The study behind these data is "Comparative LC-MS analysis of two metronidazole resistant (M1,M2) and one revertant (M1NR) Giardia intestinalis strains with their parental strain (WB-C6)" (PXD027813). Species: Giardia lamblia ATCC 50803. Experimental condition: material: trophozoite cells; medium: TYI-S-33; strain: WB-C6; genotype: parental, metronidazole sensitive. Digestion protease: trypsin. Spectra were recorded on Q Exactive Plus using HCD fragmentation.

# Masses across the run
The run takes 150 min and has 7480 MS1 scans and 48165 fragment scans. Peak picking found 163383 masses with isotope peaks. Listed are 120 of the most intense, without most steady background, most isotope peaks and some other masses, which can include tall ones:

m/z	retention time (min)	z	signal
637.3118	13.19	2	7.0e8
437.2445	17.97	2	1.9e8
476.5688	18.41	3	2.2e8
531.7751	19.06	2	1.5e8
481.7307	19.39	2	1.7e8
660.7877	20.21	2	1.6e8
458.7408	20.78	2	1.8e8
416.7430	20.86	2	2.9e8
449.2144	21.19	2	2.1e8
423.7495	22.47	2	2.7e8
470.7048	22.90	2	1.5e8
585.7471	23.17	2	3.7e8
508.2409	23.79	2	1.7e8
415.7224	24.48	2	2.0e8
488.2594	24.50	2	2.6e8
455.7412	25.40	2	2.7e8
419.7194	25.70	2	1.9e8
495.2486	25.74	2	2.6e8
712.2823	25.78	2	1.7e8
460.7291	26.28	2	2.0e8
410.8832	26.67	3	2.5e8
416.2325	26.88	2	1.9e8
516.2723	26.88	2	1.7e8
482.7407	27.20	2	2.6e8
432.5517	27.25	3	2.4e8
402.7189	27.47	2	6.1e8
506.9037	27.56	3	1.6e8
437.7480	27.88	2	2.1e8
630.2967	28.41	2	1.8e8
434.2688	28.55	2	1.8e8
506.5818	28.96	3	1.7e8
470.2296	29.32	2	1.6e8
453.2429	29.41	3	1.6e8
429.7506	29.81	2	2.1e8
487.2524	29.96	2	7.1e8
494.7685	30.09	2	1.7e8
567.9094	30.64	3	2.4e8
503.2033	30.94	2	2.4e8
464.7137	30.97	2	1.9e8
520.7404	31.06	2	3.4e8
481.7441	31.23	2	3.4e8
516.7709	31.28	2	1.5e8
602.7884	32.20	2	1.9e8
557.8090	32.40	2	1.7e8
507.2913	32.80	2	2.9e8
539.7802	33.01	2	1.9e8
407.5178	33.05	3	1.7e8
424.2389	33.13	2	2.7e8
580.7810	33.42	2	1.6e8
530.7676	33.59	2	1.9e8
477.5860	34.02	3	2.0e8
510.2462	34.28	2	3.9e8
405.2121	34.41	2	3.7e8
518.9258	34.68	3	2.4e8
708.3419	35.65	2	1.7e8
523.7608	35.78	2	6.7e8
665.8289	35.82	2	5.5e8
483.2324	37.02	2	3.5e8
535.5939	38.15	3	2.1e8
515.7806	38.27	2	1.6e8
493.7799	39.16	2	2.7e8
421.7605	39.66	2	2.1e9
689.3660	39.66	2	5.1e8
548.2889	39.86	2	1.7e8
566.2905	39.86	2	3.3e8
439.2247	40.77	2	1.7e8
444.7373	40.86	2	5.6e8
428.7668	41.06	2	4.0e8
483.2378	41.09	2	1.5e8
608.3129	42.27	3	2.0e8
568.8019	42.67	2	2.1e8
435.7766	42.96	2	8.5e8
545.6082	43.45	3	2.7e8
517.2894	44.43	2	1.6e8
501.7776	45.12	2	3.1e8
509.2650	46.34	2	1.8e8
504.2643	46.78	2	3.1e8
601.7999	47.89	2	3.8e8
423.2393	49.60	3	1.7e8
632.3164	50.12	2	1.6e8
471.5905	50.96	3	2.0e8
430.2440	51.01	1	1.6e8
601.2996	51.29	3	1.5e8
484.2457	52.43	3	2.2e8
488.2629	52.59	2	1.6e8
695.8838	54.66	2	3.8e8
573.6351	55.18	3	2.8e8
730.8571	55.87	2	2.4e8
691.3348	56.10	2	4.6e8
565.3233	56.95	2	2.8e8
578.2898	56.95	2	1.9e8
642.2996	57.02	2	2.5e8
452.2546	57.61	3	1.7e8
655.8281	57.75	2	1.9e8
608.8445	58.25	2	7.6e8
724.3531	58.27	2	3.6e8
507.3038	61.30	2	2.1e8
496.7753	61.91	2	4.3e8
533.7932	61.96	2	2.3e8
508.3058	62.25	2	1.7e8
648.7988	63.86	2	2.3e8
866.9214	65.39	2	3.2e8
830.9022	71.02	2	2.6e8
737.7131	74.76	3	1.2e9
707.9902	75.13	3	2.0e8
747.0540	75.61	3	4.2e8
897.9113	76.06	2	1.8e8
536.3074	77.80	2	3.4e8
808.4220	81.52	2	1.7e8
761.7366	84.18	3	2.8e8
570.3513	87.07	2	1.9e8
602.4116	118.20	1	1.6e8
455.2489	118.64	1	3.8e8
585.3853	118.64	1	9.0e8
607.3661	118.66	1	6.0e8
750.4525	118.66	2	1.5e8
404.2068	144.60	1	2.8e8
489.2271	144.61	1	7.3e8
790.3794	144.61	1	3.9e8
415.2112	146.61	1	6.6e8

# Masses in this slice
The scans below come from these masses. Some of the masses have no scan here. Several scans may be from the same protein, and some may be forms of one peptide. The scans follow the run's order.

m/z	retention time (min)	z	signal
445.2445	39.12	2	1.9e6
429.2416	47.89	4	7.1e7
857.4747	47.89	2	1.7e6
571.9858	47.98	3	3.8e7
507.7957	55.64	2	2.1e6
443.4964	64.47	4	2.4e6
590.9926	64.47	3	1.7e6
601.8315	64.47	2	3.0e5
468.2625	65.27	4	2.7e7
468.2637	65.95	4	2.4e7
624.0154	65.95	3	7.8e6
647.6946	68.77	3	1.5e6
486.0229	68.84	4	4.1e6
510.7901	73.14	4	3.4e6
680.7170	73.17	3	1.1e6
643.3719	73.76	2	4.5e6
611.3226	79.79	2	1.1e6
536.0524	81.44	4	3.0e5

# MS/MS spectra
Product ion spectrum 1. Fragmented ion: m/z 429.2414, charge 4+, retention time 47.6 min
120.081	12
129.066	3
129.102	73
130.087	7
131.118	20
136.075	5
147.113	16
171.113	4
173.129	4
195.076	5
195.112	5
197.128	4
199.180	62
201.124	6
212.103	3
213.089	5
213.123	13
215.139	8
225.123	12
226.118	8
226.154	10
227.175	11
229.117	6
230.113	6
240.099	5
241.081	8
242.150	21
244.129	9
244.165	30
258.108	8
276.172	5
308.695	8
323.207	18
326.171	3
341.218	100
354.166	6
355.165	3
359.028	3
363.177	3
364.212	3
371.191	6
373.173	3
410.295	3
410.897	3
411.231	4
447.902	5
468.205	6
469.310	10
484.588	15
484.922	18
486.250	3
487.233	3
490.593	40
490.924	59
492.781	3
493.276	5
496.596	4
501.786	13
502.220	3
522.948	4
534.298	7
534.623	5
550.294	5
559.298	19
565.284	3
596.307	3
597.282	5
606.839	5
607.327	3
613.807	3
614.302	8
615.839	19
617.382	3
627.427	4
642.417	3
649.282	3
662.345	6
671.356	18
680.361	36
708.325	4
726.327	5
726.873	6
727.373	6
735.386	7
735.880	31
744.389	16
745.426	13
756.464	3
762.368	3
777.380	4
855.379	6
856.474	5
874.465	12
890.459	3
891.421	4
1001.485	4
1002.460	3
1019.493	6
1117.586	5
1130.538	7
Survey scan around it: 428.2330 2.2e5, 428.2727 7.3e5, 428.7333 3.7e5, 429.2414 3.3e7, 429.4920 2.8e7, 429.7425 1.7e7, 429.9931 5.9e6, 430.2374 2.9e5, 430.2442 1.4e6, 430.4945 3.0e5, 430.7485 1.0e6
Best candidate: IIQEIDKEEFKPPK - 0.99
Protein: Elongation factor 1-alpha (GL50803_00112304, A8BVR3)
Assignments: 147.113 (y_1), 244.165 (y_2), 341.218 (y_3), 171.113 (y_3^2), 469.310 (y_4), 308.695 (y_5^2), 745.426 (y_6), 874.465 (y_7), 501.786 (y_8^2), 1117.586 (y_9), 559.298 (y_9^2), 615.839 (y_10^2), 410.897 (y_10^3), 680.361 (y_11^2), 744.389 (y_12^2), 496.596 (y_12^3), 227.175 (b_2), 129.102 (y_1-H2O), 130.087 (y_1-NH3), 226.154 (y_2-H2O), 323.207 (y_3-H2O), 364.212 (y_6-H2O^2), 492.781 (y_8-H2O^2), 550.294 (y_9-H2O^2), 606.839 (y_10-H2O^2), 607.327 (y_10-NH3^2), 671.356 (y_11-H2O^2), 735.386 (y_12-H2O^2), 735.880 (y_12-NH3^2), 199.180 (a_2), 195.112 (PP internal), 201.124 (ID-CO internal), 229.117 (ID internal), 230.113 (QE-CO internal), 240.099 (QE-H2O internal), 242.150 (IQ internal), 244.129 (DK internal), 258.108 (QE internal), 276.172 (FK internal), 371.191 (IQE internal), 373.173 (DKE internal), 120.081 (immonium F), 411.231 (y_10^3 isotope)

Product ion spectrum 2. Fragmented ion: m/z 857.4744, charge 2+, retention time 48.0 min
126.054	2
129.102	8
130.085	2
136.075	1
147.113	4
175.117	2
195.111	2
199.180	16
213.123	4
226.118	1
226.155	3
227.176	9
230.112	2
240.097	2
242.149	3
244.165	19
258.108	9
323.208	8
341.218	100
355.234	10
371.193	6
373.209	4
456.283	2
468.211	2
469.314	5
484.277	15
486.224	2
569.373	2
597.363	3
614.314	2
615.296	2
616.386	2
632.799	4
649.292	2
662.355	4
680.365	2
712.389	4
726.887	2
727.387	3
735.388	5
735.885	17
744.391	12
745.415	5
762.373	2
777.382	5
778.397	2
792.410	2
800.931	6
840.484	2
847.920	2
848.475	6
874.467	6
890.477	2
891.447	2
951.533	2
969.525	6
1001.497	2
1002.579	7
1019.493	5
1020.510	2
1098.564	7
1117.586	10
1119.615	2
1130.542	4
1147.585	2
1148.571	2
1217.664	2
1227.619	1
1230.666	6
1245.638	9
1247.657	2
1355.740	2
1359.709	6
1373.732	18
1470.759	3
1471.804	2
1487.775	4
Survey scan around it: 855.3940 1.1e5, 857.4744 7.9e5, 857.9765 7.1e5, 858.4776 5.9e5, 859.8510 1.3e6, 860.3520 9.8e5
Same neutral mass as scan 1, in a different charge state and at about the same time. Shared peaks include that scan's y_1, y_2, y_3, y_4, y_7, y_9, y_11^2 and y_12^2.
Best candidate: IIQEIDKEEFKPPK - 0.99
Protein: Elongation factor 1-alpha (GL50803_00112304, A8BVR3)
Assignments: 147.113 (y_1), 244.165 (y_2), 341.218 (y_3), 469.314 (y_4), 616.386 (y_5), 874.467 (y_7), 1117.586 (y_9), 1230.666 (y_10), 1359.709 (y_11), 680.365 (y_11^2), 1487.775 (y_12), 744.391 (y_12^2), 800.931 (y_13^2), 227.176 (b_2), 355.234 (b_3), 484.277 (b_4), 597.363 (b_5), 712.389 (b_6), 840.484 (b_7), 969.525 (b_8), 1098.564 (b_9), 1245.638 (b_10), 1373.732 (b_11), 129.102 (y_1-H2O), 130.085 (y_1-NH3), 226.155 (y_2-H2O), 323.208 (y_3-H2O), 735.388 (y_12-H2O^2), 1227.619 (b_10-H2O), 614.314 (b_10-H2O^2), 726.887 (b_12-H2O^2), 727.387 (b_12-NH3^2), 199.180 (a_2), 456.283 (a_4), 848.475 (precursor-H2O^2), 195.111 (PP internal), 230.112 (QE-CO internal), 240.097 (QE-H2O internal), 242.149 (IQ internal), 258.108 (QE internal), 371.193 (IQE internal), 486.224 (QEID internal)

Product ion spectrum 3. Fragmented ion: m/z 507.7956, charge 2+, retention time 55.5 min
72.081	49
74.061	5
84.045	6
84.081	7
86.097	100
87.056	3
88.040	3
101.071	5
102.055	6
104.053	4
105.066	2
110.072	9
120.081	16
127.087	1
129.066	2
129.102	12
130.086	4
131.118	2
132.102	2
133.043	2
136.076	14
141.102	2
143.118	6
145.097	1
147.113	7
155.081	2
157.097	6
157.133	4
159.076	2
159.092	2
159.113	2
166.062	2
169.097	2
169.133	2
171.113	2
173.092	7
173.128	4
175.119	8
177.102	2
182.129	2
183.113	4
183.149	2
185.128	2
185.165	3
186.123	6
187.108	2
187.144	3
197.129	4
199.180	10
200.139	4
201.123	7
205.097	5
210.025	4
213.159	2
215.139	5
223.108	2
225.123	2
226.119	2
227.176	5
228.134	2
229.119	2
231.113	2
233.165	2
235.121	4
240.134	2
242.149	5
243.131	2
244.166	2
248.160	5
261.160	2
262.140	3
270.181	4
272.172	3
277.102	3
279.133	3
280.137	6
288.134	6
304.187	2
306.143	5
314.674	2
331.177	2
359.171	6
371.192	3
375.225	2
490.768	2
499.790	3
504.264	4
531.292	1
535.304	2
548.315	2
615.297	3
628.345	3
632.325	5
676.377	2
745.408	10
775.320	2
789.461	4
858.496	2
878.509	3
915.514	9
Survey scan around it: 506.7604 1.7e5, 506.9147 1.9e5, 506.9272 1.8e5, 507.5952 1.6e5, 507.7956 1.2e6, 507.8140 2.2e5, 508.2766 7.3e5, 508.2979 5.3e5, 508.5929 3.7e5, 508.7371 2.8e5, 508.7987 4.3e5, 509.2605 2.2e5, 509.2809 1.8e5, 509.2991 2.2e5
Best candidate: VGIIQEIDK - 0.99
Protein: Elongation factor 1-alpha (GL50803_00112304, A8BVR3)
Assignments: 147.113 (y_1), 262.140 (y_2), 375.225 (y_3), 504.264 (y_4), 632.325 (y_5), 745.408 (y_6), 858.496 (y_7), 915.514 (y_8), 157.097 (b_2), 270.181 (b_3), 130.086 (y_1-NH3), 615.297 (y_5-NH3), 129.102 (a_2), 143.118 (GI-CO internal), 171.113 (GI internal), 199.180 (II-CO internal), 201.123 (ID-CO internal), 227.176 (II internal), 229.119 (ID internal), 242.149 (IQ internal), 371.192 (IQE internal), 72.081 (immonium V), 84.045 (immonium E-H2O), 84.081 (immonium K-NH3), 86.097 (immonium L/I), 88.040 (immonium D), 101.071 (immonium Q), 102.055 (immonium E)

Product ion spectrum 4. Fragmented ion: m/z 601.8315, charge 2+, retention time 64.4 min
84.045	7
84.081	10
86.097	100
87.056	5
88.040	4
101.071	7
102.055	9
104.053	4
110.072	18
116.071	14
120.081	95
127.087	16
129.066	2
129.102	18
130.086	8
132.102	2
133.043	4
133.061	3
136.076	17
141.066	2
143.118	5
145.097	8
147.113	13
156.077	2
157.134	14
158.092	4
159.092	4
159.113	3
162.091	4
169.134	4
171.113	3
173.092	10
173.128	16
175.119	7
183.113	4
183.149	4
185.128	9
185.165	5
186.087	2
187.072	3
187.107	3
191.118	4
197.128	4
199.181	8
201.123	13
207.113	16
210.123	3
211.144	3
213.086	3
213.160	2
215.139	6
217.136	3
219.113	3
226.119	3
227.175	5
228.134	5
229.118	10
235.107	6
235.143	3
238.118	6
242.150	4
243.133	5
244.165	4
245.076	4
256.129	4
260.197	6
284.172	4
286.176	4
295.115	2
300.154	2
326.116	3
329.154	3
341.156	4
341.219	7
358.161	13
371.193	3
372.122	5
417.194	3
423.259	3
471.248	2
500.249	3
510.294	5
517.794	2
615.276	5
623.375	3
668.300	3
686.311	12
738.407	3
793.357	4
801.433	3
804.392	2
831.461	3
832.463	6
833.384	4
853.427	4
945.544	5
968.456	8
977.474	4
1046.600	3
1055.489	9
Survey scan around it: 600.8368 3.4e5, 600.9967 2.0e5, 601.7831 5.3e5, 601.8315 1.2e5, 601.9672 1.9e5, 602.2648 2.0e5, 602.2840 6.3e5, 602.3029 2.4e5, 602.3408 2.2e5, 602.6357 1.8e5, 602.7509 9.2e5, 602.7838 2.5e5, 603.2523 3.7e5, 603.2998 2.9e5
Best candidate: unknown

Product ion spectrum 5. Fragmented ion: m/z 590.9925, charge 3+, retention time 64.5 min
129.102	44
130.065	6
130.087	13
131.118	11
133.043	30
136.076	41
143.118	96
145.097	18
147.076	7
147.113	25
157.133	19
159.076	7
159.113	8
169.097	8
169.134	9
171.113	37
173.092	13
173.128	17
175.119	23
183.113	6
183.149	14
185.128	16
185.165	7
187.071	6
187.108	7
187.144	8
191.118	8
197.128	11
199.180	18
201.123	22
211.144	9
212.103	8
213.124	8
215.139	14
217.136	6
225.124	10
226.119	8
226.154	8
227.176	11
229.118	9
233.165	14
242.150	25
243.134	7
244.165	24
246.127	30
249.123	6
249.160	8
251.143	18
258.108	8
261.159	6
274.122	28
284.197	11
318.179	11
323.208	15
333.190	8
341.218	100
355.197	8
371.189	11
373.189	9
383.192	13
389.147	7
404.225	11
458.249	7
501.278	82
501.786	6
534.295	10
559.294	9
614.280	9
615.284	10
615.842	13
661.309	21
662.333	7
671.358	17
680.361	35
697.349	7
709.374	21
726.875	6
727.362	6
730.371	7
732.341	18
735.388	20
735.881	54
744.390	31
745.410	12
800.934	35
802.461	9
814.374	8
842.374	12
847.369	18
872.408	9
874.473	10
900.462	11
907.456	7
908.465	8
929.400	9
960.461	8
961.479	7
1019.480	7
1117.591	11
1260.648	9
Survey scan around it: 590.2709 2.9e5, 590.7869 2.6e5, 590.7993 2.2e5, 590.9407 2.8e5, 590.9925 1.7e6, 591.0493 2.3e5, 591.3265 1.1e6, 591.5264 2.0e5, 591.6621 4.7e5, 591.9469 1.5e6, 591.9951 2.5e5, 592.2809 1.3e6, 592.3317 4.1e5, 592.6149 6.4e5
Compared with scan 1, the neutral mass is about 57.02 Da heavier. Recurring here: that scan's y_3, y_7, y_8^2, y_9, y_9^2, y_10^2, y_11^2 and y_12^2. Shifted by that mass: scan 1's b_2 to 284.197 (b_3 here).
Best candidate: GIIQEIDKEEFKPPK - 0.99
Protein: Elongation factor 1-alpha (GL50803_00112304, A8BVR3)
Assignments: 147.113 (y_1), 244.165 (y_2), 341.218 (y_3), 874.473 (y_7), 501.786 (y_8^2), 1117.591 (y_9), 559.294 (y_9^2), 615.842 (y_10^2), 680.361 (y_11^2), 744.390 (y_12^2), 800.934 (y_13^2), 534.295 (y_13^3), 171.113 (b_2), 284.197 (b_3), 129.102 (y_1-H2O), 130.087 (y_1-NH3), 226.154 (y_2-H2O), 323.208 (y_3-H2O), 671.358 (y_11-H2O^2), 735.388 (y_12-H2O^2), 735.881 (y_12-NH3^2), 143.118 (a_2), 371.189 (IQE internal)

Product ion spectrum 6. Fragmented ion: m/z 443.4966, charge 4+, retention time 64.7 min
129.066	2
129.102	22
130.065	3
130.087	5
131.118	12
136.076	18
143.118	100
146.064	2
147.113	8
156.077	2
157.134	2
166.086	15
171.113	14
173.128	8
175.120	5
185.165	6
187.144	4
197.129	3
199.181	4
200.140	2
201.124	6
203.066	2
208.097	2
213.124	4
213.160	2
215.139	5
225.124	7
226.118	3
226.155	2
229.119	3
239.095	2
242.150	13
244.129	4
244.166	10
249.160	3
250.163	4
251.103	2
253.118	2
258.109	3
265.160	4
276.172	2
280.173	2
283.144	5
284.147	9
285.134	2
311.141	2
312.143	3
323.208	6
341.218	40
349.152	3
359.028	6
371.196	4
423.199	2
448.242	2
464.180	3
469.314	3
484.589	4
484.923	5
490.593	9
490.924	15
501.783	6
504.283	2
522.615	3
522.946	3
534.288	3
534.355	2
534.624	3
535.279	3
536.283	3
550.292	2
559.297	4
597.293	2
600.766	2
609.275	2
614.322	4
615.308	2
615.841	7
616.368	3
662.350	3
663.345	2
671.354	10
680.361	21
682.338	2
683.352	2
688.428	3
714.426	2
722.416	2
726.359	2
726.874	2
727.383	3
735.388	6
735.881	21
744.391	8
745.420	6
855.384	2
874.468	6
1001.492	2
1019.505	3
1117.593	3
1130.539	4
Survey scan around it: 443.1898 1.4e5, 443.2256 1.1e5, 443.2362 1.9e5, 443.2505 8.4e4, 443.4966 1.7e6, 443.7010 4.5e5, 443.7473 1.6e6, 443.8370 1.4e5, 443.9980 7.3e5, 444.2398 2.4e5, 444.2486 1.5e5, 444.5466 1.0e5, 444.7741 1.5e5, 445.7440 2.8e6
Same neutral mass as scan 5, at another charge and at about the same time. Shared peaks include scan 5's y_7, y_8^2, y_9, y_9^2, y_10^2, y_11^2, y_12^2 and y_13^3.
Best candidate: GIIQEIDKEEFKPPK - 0.99
Protein: Elongation factor 1-alpha (GL50803_00112304, A8BVR3)
Assignments: 147.113 (y_1), 244.166 (y_2), 341.218 (y_3), 469.314 (y_4), 745.420 (y_6), 874.468 (y_7), 501.783 (y_8^2), 1117.593 (y_9), 559.297 (y_9^2), 615.841 (y_10^2), 680.361 (y_11^2), 744.391 (y_12^2), 534.288 (y_13^3), 171.113 (b_2), 129.102 (y_1-H2O), 130.087 (y_1-NH3), 226.155 (y_2-H2O), 323.208 (y_3-H2O), 550.292 (y_9-H2O^2), 671.354 (y_11-H2O^2), 735.388 (y_12-H2O^2), 735.881 (y_12-NH3^2), 143.118 (a_2), 201.124 (ID-CO internal), 229.119 (ID internal), 242.150 (IQ internal), 244.129 (DK internal), 258.109 (QE internal), 276.172 (FK internal), 534.624 (y_13^3 isotope)

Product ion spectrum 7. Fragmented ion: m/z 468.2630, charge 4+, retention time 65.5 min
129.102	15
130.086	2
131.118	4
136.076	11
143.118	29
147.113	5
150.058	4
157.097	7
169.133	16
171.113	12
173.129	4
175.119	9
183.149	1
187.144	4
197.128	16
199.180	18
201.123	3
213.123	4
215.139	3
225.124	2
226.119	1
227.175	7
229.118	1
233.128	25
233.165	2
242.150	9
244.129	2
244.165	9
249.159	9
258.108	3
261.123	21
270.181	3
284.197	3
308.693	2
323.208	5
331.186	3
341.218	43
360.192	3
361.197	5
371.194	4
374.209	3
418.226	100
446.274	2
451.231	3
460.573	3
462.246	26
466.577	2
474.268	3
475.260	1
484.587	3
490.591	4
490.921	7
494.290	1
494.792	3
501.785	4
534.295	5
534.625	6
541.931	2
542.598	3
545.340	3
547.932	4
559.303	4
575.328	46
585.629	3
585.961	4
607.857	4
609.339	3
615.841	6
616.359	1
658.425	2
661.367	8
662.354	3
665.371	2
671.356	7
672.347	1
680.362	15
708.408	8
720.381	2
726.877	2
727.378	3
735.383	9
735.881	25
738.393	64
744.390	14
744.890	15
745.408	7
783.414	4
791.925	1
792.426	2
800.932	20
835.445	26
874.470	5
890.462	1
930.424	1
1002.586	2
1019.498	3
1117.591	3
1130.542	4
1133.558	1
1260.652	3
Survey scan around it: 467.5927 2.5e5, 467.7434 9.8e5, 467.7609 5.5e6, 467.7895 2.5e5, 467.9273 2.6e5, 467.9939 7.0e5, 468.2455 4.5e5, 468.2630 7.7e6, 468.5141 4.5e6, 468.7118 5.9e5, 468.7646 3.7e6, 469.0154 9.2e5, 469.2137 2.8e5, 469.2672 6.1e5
Compared with scan 6, this peptide measures about 99.07 Da heavier. The peaks in common include scan 6's y_7, y_8^2, y_9, y_9^2, y_10^2, y_11^2, y_12^2 and y_13^3. Shifted by that mass: scan 6's b_2 to 270.181 (b_3 here).
Best candidate: VGIIQEIDKEEFKPPK - 0.99
Protein: Elongation factor 1-alpha (GL50803_00112304, A8BVR3)
Assignments: 147.113 (y_1), 244.165 (y_2), 341.218 (y_3), 171.113 (y_3^2), 308.693 (y_5^2), 874.470 (y_7), 501.785 (y_8^2), 1117.591 (y_9), 559.303 (y_9^2), 615.841 (y_10^2), 680.362 (y_11^2), 744.390 (y_12^2), 800.932 (y_13^2), 534.295 (y_13^3), 157.097 (b_2), 270.181 (b_3), 130.086 (y_1-NH3), 323.208 (y_3-H2O), 671.356 (y_11-H2O^2), 735.383 (y_12-H2O^2), 735.881 (y_12-NH3^2), 791.925 (y_13-H2O^2), 792.426 (y_13-NH3^2), 129.102 (a_2), 284.197 (GII internal), 371.194 (IQE internal), 534.625 (y_13^3 isotope), 744.890 (y_12^2 isotope)

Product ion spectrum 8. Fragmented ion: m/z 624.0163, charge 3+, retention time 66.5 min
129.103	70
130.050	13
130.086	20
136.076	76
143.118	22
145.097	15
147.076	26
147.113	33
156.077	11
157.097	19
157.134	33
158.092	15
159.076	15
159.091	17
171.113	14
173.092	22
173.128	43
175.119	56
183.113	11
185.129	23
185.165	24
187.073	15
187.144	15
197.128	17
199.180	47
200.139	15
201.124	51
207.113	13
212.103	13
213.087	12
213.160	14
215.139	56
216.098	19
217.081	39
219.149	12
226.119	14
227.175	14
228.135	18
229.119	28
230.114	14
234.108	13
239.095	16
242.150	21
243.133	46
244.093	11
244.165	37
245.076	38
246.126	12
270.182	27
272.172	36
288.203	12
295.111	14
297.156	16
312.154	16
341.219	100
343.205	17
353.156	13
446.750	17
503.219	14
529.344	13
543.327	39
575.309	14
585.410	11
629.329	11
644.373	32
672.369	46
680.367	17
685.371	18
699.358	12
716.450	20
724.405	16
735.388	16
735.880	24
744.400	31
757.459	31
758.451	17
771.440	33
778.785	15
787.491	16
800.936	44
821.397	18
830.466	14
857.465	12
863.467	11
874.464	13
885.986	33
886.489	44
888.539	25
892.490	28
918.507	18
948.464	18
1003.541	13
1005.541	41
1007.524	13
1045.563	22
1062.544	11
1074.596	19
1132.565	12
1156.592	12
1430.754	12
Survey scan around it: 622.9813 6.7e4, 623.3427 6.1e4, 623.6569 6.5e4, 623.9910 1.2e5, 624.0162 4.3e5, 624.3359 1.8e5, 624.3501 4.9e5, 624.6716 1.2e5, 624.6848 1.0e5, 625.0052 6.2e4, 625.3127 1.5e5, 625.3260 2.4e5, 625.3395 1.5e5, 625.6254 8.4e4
The same neutral mass as scan 7, at another charge. Recurring here: scan 7's b_3, y_1, y_2, y_3, y_3^2, y_7, y_11^2 and y_13^2.
Best candidate: VGIIQEIDKEEFKPPK - 0.99
Protein: Elongation factor 1-alpha (GL50803_00112304, A8BVR3)
Assignments: 147.113 (y_1), 244.165 (y_2), 341.219 (y_3), 171.113 (y_3^2), 874.464 (y_7), 680.367 (y_11^2), 800.936 (y_13^2), 885.986 (y_15^2), 157.097 (b_2), 270.182 (b_3), 130.086 (y_1-NH3), 735.388 (y_12-H2O^2), 735.880 (y_12-NH3^2), 129.103 (a_2), 886.489 (y_15^2 isotope)

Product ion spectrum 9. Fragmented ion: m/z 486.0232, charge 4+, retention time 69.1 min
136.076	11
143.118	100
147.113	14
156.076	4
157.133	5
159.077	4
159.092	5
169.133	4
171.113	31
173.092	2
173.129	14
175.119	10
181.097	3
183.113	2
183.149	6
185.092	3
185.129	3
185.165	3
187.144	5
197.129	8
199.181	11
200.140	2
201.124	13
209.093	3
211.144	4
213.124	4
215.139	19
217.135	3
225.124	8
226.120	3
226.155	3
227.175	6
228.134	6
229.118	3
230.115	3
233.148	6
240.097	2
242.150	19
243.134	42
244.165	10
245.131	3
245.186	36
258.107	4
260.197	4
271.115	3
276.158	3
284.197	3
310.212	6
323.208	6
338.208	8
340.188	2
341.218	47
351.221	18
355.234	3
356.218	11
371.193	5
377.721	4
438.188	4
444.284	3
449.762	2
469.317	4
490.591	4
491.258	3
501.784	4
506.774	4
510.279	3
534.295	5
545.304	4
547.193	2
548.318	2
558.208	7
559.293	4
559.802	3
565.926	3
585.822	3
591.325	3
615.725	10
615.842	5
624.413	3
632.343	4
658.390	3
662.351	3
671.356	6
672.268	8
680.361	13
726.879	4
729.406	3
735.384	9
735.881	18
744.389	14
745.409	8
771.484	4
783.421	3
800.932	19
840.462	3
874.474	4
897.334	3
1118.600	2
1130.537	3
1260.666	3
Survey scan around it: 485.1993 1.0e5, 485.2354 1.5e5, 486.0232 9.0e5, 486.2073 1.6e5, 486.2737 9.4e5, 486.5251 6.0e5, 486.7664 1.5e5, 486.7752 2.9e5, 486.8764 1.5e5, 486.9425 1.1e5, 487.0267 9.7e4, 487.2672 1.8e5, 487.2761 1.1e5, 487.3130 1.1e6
Compared with scan 8, this peptide measures about 71.04 Da heavier. Recurring here: scan 8's y_1, y_2, y_7 and y_11^2. Moved by the same mass: scan 8's b_2 to 228.134 (b_3 here), b_3 to 341.218 (b_4 here).
Best candidate: AVGIIQEIDKEEFKPPK - 0.99
Protein: Elongation factor 1-alpha (GL50803_00112304, A8BVR3)
Assignments: 147.113 (y_1), 244.165 (y_2), 469.317 (y_4), 874.474 (y_7), 501.784 (y_8^2), 559.293 (y_9^2), 615.842 (y_10^2), 680.361 (y_11^2), 744.389 (y_12^2), 171.113 (b_2), 228.134 (b_3), 341.218 (b_4), 800.932 (b_14^2), 534.295 (b_14^3), 226.155 (y_2-H2O), 671.356 (y_11-H2O^2), 735.384 (y_12-H2O^2), 735.881 (y_12-NH3^2), 323.208 (b_4-H2O), 143.118 (a_2), 200.140 (a_3), 199.181 (II-CO internal), 201.124 (ID-CO internal), 215.139 (EI-CO internal), 225.124 (EI-H2O internal), 227.175 (II internal), 229.118 (ID internal), 230.115 (QE-CO internal), 240.097 (QE-H2O internal), 242.150 (IQ internal), 243.134 (EI internal), 258.107 (QE internal), 284.197 (GII internal), 355.234 (IIQ internal), 371.193 (IQE internal)

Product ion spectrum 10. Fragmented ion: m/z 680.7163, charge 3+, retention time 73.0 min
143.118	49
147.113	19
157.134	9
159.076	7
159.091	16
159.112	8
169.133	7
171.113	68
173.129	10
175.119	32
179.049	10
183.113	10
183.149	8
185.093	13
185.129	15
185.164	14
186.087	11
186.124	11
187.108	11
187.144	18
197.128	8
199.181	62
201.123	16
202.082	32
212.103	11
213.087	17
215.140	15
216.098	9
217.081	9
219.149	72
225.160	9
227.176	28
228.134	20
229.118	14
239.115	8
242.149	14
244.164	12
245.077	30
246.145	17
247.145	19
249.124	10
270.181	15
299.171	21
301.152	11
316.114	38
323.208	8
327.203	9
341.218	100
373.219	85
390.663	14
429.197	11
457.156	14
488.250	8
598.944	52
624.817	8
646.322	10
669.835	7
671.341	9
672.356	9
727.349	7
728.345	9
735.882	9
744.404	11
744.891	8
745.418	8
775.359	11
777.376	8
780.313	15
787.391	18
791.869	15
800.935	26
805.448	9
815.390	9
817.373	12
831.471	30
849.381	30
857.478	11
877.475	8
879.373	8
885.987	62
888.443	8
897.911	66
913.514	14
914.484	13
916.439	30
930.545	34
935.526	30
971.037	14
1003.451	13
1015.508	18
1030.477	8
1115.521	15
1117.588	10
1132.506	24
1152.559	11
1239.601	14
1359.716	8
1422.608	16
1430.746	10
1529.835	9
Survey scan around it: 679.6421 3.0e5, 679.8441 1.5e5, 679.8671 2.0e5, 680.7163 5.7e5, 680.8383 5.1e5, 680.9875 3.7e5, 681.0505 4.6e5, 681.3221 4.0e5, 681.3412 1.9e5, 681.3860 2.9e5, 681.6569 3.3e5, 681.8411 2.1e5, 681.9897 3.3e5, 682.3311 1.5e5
Compared with scan 9, the neutral mass is about 99.06 Da heavier. Recurring here: that scan's y_1 and y_2. Shifted by that mass: scan 9's b_2 to 270.181 (b_3 here), b_3 to 327.203 (b_4 here).
Best candidate: VAVGIIQEIDKEEFKPPK - 0.99
Protein: Elongation factor 1-alpha (GL50803_00112304, A8BVR3)
Assignments: 147.113 (y_1), 244.164 (y_2), 341.218 (y_3), 745.418 (y_6), 373.219 (y_6^2), 1117.588 (y_9), 1359.716 (y_11), 800.935 (y_13^2), 857.478 (y_14^2), 885.987 (y_15^2), 935.526 (y_16^2), 971.037 (y_17^2), 171.113 (b_2), 270.181 (b_3), 327.203 (b_4), 323.208 (y_3-H2O), 735.882 (y_12-NH3^2), 877.475 (y_15-NH3^2), 143.118 (a_2), 228.134 (AVG internal)

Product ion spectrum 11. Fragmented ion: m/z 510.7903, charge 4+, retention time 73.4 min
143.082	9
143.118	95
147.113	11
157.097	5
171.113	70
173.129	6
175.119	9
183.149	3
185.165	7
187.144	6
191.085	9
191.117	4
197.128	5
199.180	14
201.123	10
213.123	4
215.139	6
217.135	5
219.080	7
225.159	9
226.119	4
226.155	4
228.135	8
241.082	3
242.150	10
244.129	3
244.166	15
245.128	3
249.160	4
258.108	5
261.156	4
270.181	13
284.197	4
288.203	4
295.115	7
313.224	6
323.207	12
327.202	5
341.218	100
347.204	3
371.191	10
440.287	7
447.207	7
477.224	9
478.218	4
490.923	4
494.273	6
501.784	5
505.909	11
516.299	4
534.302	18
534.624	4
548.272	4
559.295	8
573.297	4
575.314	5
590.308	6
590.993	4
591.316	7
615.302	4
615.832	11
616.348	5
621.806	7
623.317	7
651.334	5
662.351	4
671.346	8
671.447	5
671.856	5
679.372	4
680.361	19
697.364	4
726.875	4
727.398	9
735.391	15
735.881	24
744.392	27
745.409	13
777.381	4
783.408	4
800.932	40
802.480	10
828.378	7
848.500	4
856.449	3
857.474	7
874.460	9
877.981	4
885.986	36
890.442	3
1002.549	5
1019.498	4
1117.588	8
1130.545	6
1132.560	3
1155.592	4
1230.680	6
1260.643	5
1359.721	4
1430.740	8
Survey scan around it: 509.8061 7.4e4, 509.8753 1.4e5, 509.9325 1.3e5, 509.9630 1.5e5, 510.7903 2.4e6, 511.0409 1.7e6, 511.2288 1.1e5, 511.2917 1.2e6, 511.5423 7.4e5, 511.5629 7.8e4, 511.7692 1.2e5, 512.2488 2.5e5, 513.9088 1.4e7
The same neutral mass as scan 10, in a different charge state and at about the same time. The peaks in common include scan 10's y_1, y_2, y_3, y_9, y_11, y_13^2, y_14^2 and y_15^2.
Best candidate: VAVGIIQEIDKEEFKPPK - 0.99
Protein: Elongation factor 1-alpha (GL50803_00112304, A8BVR3)
Assignments: 147.113 (y_1), 244.166 (y_2), 341.218 (y_3), 874.460 (y_7), 501.784 (y_8^2), 1117.588 (y_9), 559.295 (y_9^2), 1230.680 (y_10), 1359.721 (y_11), 680.361 (y_11^2), 744.392 (y_12^2), 800.932 (y_13^2), 857.474 (y_14^2), 885.986 (y_15^2), 590.993 (y_15^3), 171.113 (b_2), 270.181 (b_3), 327.202 (b_4), 440.287 (b_5), 226.155 (y_2-H2O), 323.207 (y_3-H2O), 856.449 (y_7-H2O), 735.391 (y_12-H2O^2), 735.881 (y_12-NH3^2), 143.118 (a_2), 157.097 (VG internal), 228.135 (AVG internal), 242.150 (IQ internal), 244.129 (DK internal), 258.108 (QE internal), 284.197 (GII internal), 371.191 (IQE internal)

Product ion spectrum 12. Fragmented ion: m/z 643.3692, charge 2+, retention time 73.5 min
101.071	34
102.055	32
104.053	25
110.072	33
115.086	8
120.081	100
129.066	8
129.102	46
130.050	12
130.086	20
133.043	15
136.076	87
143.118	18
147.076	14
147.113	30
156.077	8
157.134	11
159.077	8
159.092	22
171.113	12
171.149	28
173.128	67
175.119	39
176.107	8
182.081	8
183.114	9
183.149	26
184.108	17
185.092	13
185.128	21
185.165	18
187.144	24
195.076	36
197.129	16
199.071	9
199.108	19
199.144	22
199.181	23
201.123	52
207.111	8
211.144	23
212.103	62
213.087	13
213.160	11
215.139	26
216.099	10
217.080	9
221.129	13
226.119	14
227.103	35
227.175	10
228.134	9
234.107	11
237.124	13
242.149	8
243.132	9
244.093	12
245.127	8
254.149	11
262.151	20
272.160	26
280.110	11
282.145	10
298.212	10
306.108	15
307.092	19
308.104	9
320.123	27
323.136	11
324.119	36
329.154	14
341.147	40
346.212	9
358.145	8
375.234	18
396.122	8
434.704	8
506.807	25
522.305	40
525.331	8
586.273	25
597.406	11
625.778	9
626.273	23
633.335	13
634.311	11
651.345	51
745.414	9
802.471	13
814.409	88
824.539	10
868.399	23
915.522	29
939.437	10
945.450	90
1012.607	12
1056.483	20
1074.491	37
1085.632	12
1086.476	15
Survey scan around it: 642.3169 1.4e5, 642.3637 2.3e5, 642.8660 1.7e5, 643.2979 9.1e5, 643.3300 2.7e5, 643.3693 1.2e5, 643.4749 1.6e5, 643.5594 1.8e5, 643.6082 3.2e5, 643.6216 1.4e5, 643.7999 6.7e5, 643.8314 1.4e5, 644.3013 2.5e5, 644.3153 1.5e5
Relative to scan 3, this peptide measures about 271.15 Da heavier. The peaks in common include scan 3's y_1, y_6 and y_8.
Best candidate: TVAVGIIQEIDK - 0.90
Protein: Elongation factor 1-alpha (GL50803_00112304, A8BVR3)
Assignments: 147.113 (y_1), 745.414 (y_6), 915.522 (y_8), 1085.632 (y_10), 201.123 (b_2), 272.160 (b_3), 129.102 (y_1-H2O), 130.086 (y_1-NH3), 183.114 (b_2-H2O), 254.149 (b_3-H2O), 173.128 (a_2), 101.071 (immonium Q), 102.055 (immonium E)

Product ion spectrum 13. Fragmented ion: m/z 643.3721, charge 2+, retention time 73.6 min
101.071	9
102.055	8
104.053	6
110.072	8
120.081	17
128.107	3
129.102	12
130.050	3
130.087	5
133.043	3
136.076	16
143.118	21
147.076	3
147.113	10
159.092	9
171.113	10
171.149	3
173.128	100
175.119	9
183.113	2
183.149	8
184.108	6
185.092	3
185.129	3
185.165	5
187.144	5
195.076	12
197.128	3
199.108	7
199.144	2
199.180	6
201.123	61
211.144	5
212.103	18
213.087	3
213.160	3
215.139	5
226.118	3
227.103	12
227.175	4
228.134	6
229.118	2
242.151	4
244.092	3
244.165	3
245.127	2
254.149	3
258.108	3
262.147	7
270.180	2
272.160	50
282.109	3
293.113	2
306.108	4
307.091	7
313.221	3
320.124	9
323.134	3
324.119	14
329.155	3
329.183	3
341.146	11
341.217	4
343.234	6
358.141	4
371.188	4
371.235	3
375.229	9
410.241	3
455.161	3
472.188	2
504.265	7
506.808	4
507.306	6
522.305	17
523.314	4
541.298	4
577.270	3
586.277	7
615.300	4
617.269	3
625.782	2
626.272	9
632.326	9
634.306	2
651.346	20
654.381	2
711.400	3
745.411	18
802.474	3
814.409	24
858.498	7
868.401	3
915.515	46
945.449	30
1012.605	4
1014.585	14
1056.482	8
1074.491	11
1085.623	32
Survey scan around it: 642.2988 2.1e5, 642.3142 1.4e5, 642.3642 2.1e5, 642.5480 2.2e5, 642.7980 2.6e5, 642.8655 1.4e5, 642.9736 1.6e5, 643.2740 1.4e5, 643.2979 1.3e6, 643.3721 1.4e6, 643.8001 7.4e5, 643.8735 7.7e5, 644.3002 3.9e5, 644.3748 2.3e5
The same precursor as scan 12 and at about the same time. The peaks in common include that scan's b_2, b_3, y_1, y_6, y_8 and y_10.
Best candidate: TVAVGIIQEIDK - 0.99
Protein: Elongation factor 1-alpha (GL50803_00112304, A8BVR3)
Assignments: 147.113 (y_1), 375.229 (y_3), 504.265 (y_4), 632.326 (y_5), 745.411 (y_6), 858.498 (y_7), 915.515 (y_8), 1014.585 (y_9), 1085.623 (y_10), 201.123 (b_2), 272.160 (b_3), 371.235 (b_4), 129.102 (y_1-H2O), 130.087 (y_1-NH3), 615.300 (y_5-NH3), 183.113 (b_2-H2O), 254.149 (b_3-H2O), 410.241 (b_5-H2O), 173.128 (a_2), 244.165 (a_3), 343.234 (a_4), 143.118 (VA-CO internal), 171.113 (VA internal), 199.180 (II-CO internal), 227.175 (II internal), 228.134 (AVG internal), 229.118 (ID internal), 242.151 (IQ internal), 258.108 (QE internal), 270.180 (VAV internal), 341.217 (AVGI internal), 101.071 (immonium Q), 102.055 (immonium E)

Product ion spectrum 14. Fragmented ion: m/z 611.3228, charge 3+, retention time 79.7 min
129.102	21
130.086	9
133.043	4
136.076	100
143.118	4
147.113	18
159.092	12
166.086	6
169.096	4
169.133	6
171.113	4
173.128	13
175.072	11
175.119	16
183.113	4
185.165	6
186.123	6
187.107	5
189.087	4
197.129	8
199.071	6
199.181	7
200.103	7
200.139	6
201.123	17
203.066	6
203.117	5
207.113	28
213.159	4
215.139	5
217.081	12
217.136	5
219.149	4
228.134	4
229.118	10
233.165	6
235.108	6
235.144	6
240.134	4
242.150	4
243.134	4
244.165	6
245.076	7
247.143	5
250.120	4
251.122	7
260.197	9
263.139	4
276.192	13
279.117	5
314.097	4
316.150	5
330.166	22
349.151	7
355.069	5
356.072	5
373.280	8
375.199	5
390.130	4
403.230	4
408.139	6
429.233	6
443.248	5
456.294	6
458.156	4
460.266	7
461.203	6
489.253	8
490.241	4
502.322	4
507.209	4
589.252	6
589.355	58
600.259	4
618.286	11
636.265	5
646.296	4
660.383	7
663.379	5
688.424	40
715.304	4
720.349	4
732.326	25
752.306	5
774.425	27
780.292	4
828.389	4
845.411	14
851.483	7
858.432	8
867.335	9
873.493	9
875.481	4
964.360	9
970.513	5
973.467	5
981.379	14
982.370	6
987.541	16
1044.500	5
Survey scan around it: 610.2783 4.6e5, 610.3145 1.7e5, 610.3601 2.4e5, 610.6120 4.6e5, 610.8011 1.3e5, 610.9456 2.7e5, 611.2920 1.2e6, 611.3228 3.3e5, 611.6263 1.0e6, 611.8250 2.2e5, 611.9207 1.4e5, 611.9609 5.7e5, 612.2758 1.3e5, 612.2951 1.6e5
Best candidate: M(ox)LEVENLQEM(ox)IPLLK - 0.70
Protein: Ankyrin repeat protein 1 (GL50803_006920, A8B5P3), if the peptide is right
Assignments: 147.113 (y_1), 260.197 (y_2), 373.280 (y_3), 987.541 (y_8), 618.286 (b_5), 732.326 (b_6), 845.411 (b_7), 973.467 (b_8), 129.102 (y_1-H2O), 130.086 (y_1-NH3), 970.513 (y_8-NH3), 197.129 (b_2-CH4SO), 600.259 (b_5-H2O), 715.304 (b_6-NH3), 828.389 (b_7-NH3)

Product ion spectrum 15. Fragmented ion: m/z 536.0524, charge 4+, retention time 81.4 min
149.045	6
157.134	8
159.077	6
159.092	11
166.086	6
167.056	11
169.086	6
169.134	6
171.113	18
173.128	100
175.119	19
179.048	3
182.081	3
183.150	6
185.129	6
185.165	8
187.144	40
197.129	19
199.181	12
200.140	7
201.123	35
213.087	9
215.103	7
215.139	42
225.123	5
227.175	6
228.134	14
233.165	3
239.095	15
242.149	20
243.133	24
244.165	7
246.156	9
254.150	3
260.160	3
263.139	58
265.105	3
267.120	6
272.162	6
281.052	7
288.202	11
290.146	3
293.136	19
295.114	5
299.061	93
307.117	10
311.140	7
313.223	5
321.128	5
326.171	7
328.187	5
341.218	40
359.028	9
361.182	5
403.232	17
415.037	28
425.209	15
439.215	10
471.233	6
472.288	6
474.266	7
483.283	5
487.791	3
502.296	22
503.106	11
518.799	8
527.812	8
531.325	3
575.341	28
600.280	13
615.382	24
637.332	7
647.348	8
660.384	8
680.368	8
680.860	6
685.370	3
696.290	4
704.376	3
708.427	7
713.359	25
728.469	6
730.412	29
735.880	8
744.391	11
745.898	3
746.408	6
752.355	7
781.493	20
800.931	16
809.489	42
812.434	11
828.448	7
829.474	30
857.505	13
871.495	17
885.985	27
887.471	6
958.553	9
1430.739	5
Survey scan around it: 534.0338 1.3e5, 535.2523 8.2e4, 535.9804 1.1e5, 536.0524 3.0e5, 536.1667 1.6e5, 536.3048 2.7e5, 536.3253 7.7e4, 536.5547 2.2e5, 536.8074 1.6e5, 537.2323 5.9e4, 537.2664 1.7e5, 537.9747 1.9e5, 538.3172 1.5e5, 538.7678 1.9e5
Against scan 11, this peptide measures about 101.05 Da heavier. Recurring here: that scan's y_2, y_3, y_11^2, y_12^2, y_13^2 and y_15^2. Moved by the same mass: that scan's b_2 to 272.162 (b_3 here).
Best candidate: TVAVGIIQEIDKEEFKPPK - 0.90
Protein: Elongation factor 1-alpha (GL50803_00112304, A8BVR3)
Assignments: 244.165 (y_2), 341.218 (y_3), 171.113 (y_3^2), 680.368 (y_11^2), 744.391 (y_12^2), 800.931 (y_13^2), 885.985 (y_15^2), 201.123 (b_2), 272.162 (b_3), 735.880 (y_12-NH3^2), 254.150 (b_3-H2O), 173.128 (a_2), 228.134 (AVG internal)
Probable second peptide in the scan: ITEILDLVR, 2+, precursor 536.32. Ions: 175.119 (y_1), 215.139 (b_2), 502.296 (y_4), 615.382 (y_5), 728.469 (y_6), 857.505 (y_7), 958.553 (y_8)

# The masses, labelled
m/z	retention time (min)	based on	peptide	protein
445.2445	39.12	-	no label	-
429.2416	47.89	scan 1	IIQEIDKEEFKPPK	Elongation factor 1-alpha (A8BVR3)
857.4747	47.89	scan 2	IIQEIDKEEFKPPK	Elongation factor 1-alpha (A8BVR3)
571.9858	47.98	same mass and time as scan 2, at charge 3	IIQEIDKEEFKPPK	Elongation factor 1-alpha (A8BVR3)
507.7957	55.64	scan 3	VGIIQEIDK	Elongation factor 1-alpha (A8BVR3)
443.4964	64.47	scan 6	GIIQEIDKEEFKPPK	Elongation factor 1-alpha (A8BVR3)
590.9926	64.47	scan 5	GIIQEIDKEEFKPPK	Elongation factor 1-alpha (A8BVR3)
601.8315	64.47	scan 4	no label	-
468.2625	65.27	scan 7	VGIIQEIDKEEFKPPK	Elongation factor 1-alpha (A8BVR3)
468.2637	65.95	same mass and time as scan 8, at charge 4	VGIIQEIDKEEFKPPK	Elongation factor 1-alpha (A8BVR3)
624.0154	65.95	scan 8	VGIIQEIDKEEFKPPK	Elongation factor 1-alpha (A8BVR3)
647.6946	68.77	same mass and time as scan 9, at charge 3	AVGIIQEIDKEEFKPPK	Elongation factor 1-alpha (A8BVR3)
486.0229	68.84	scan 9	AVGIIQEIDKEEFKPPK	Elongation factor 1-alpha (A8BVR3)
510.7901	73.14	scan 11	VAVGIIQEIDKEEFKPPK	Elongation factor 1-alpha (A8BVR3)
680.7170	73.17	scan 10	VAVGIIQEIDKEEFKPPK	Elongation factor 1-alpha (A8BVR3)
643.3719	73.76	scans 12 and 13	TVAVGIIQEIDK	Elongation factor 1-alpha (A8BVR3)
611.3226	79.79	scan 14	M(ox)LEVENLQEM(ox)IPLLK (uncertain)	Ankyrin repeat protein 1 (A8B5P3), if the peptide is right
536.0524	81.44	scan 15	TVAVGIIQEIDKEEFKPPK	Elongation factor 1-alpha (A8BVR3)

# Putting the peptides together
- Scans 1, 2, 3, 5, 6, 7, 8, 9, 10, 11, 12, 13 and 15: 8 peptides of Elongation factor 1-alpha (GL50803_00112304, A8BVR3). These scans cover residues 421-439 of its 442 residues.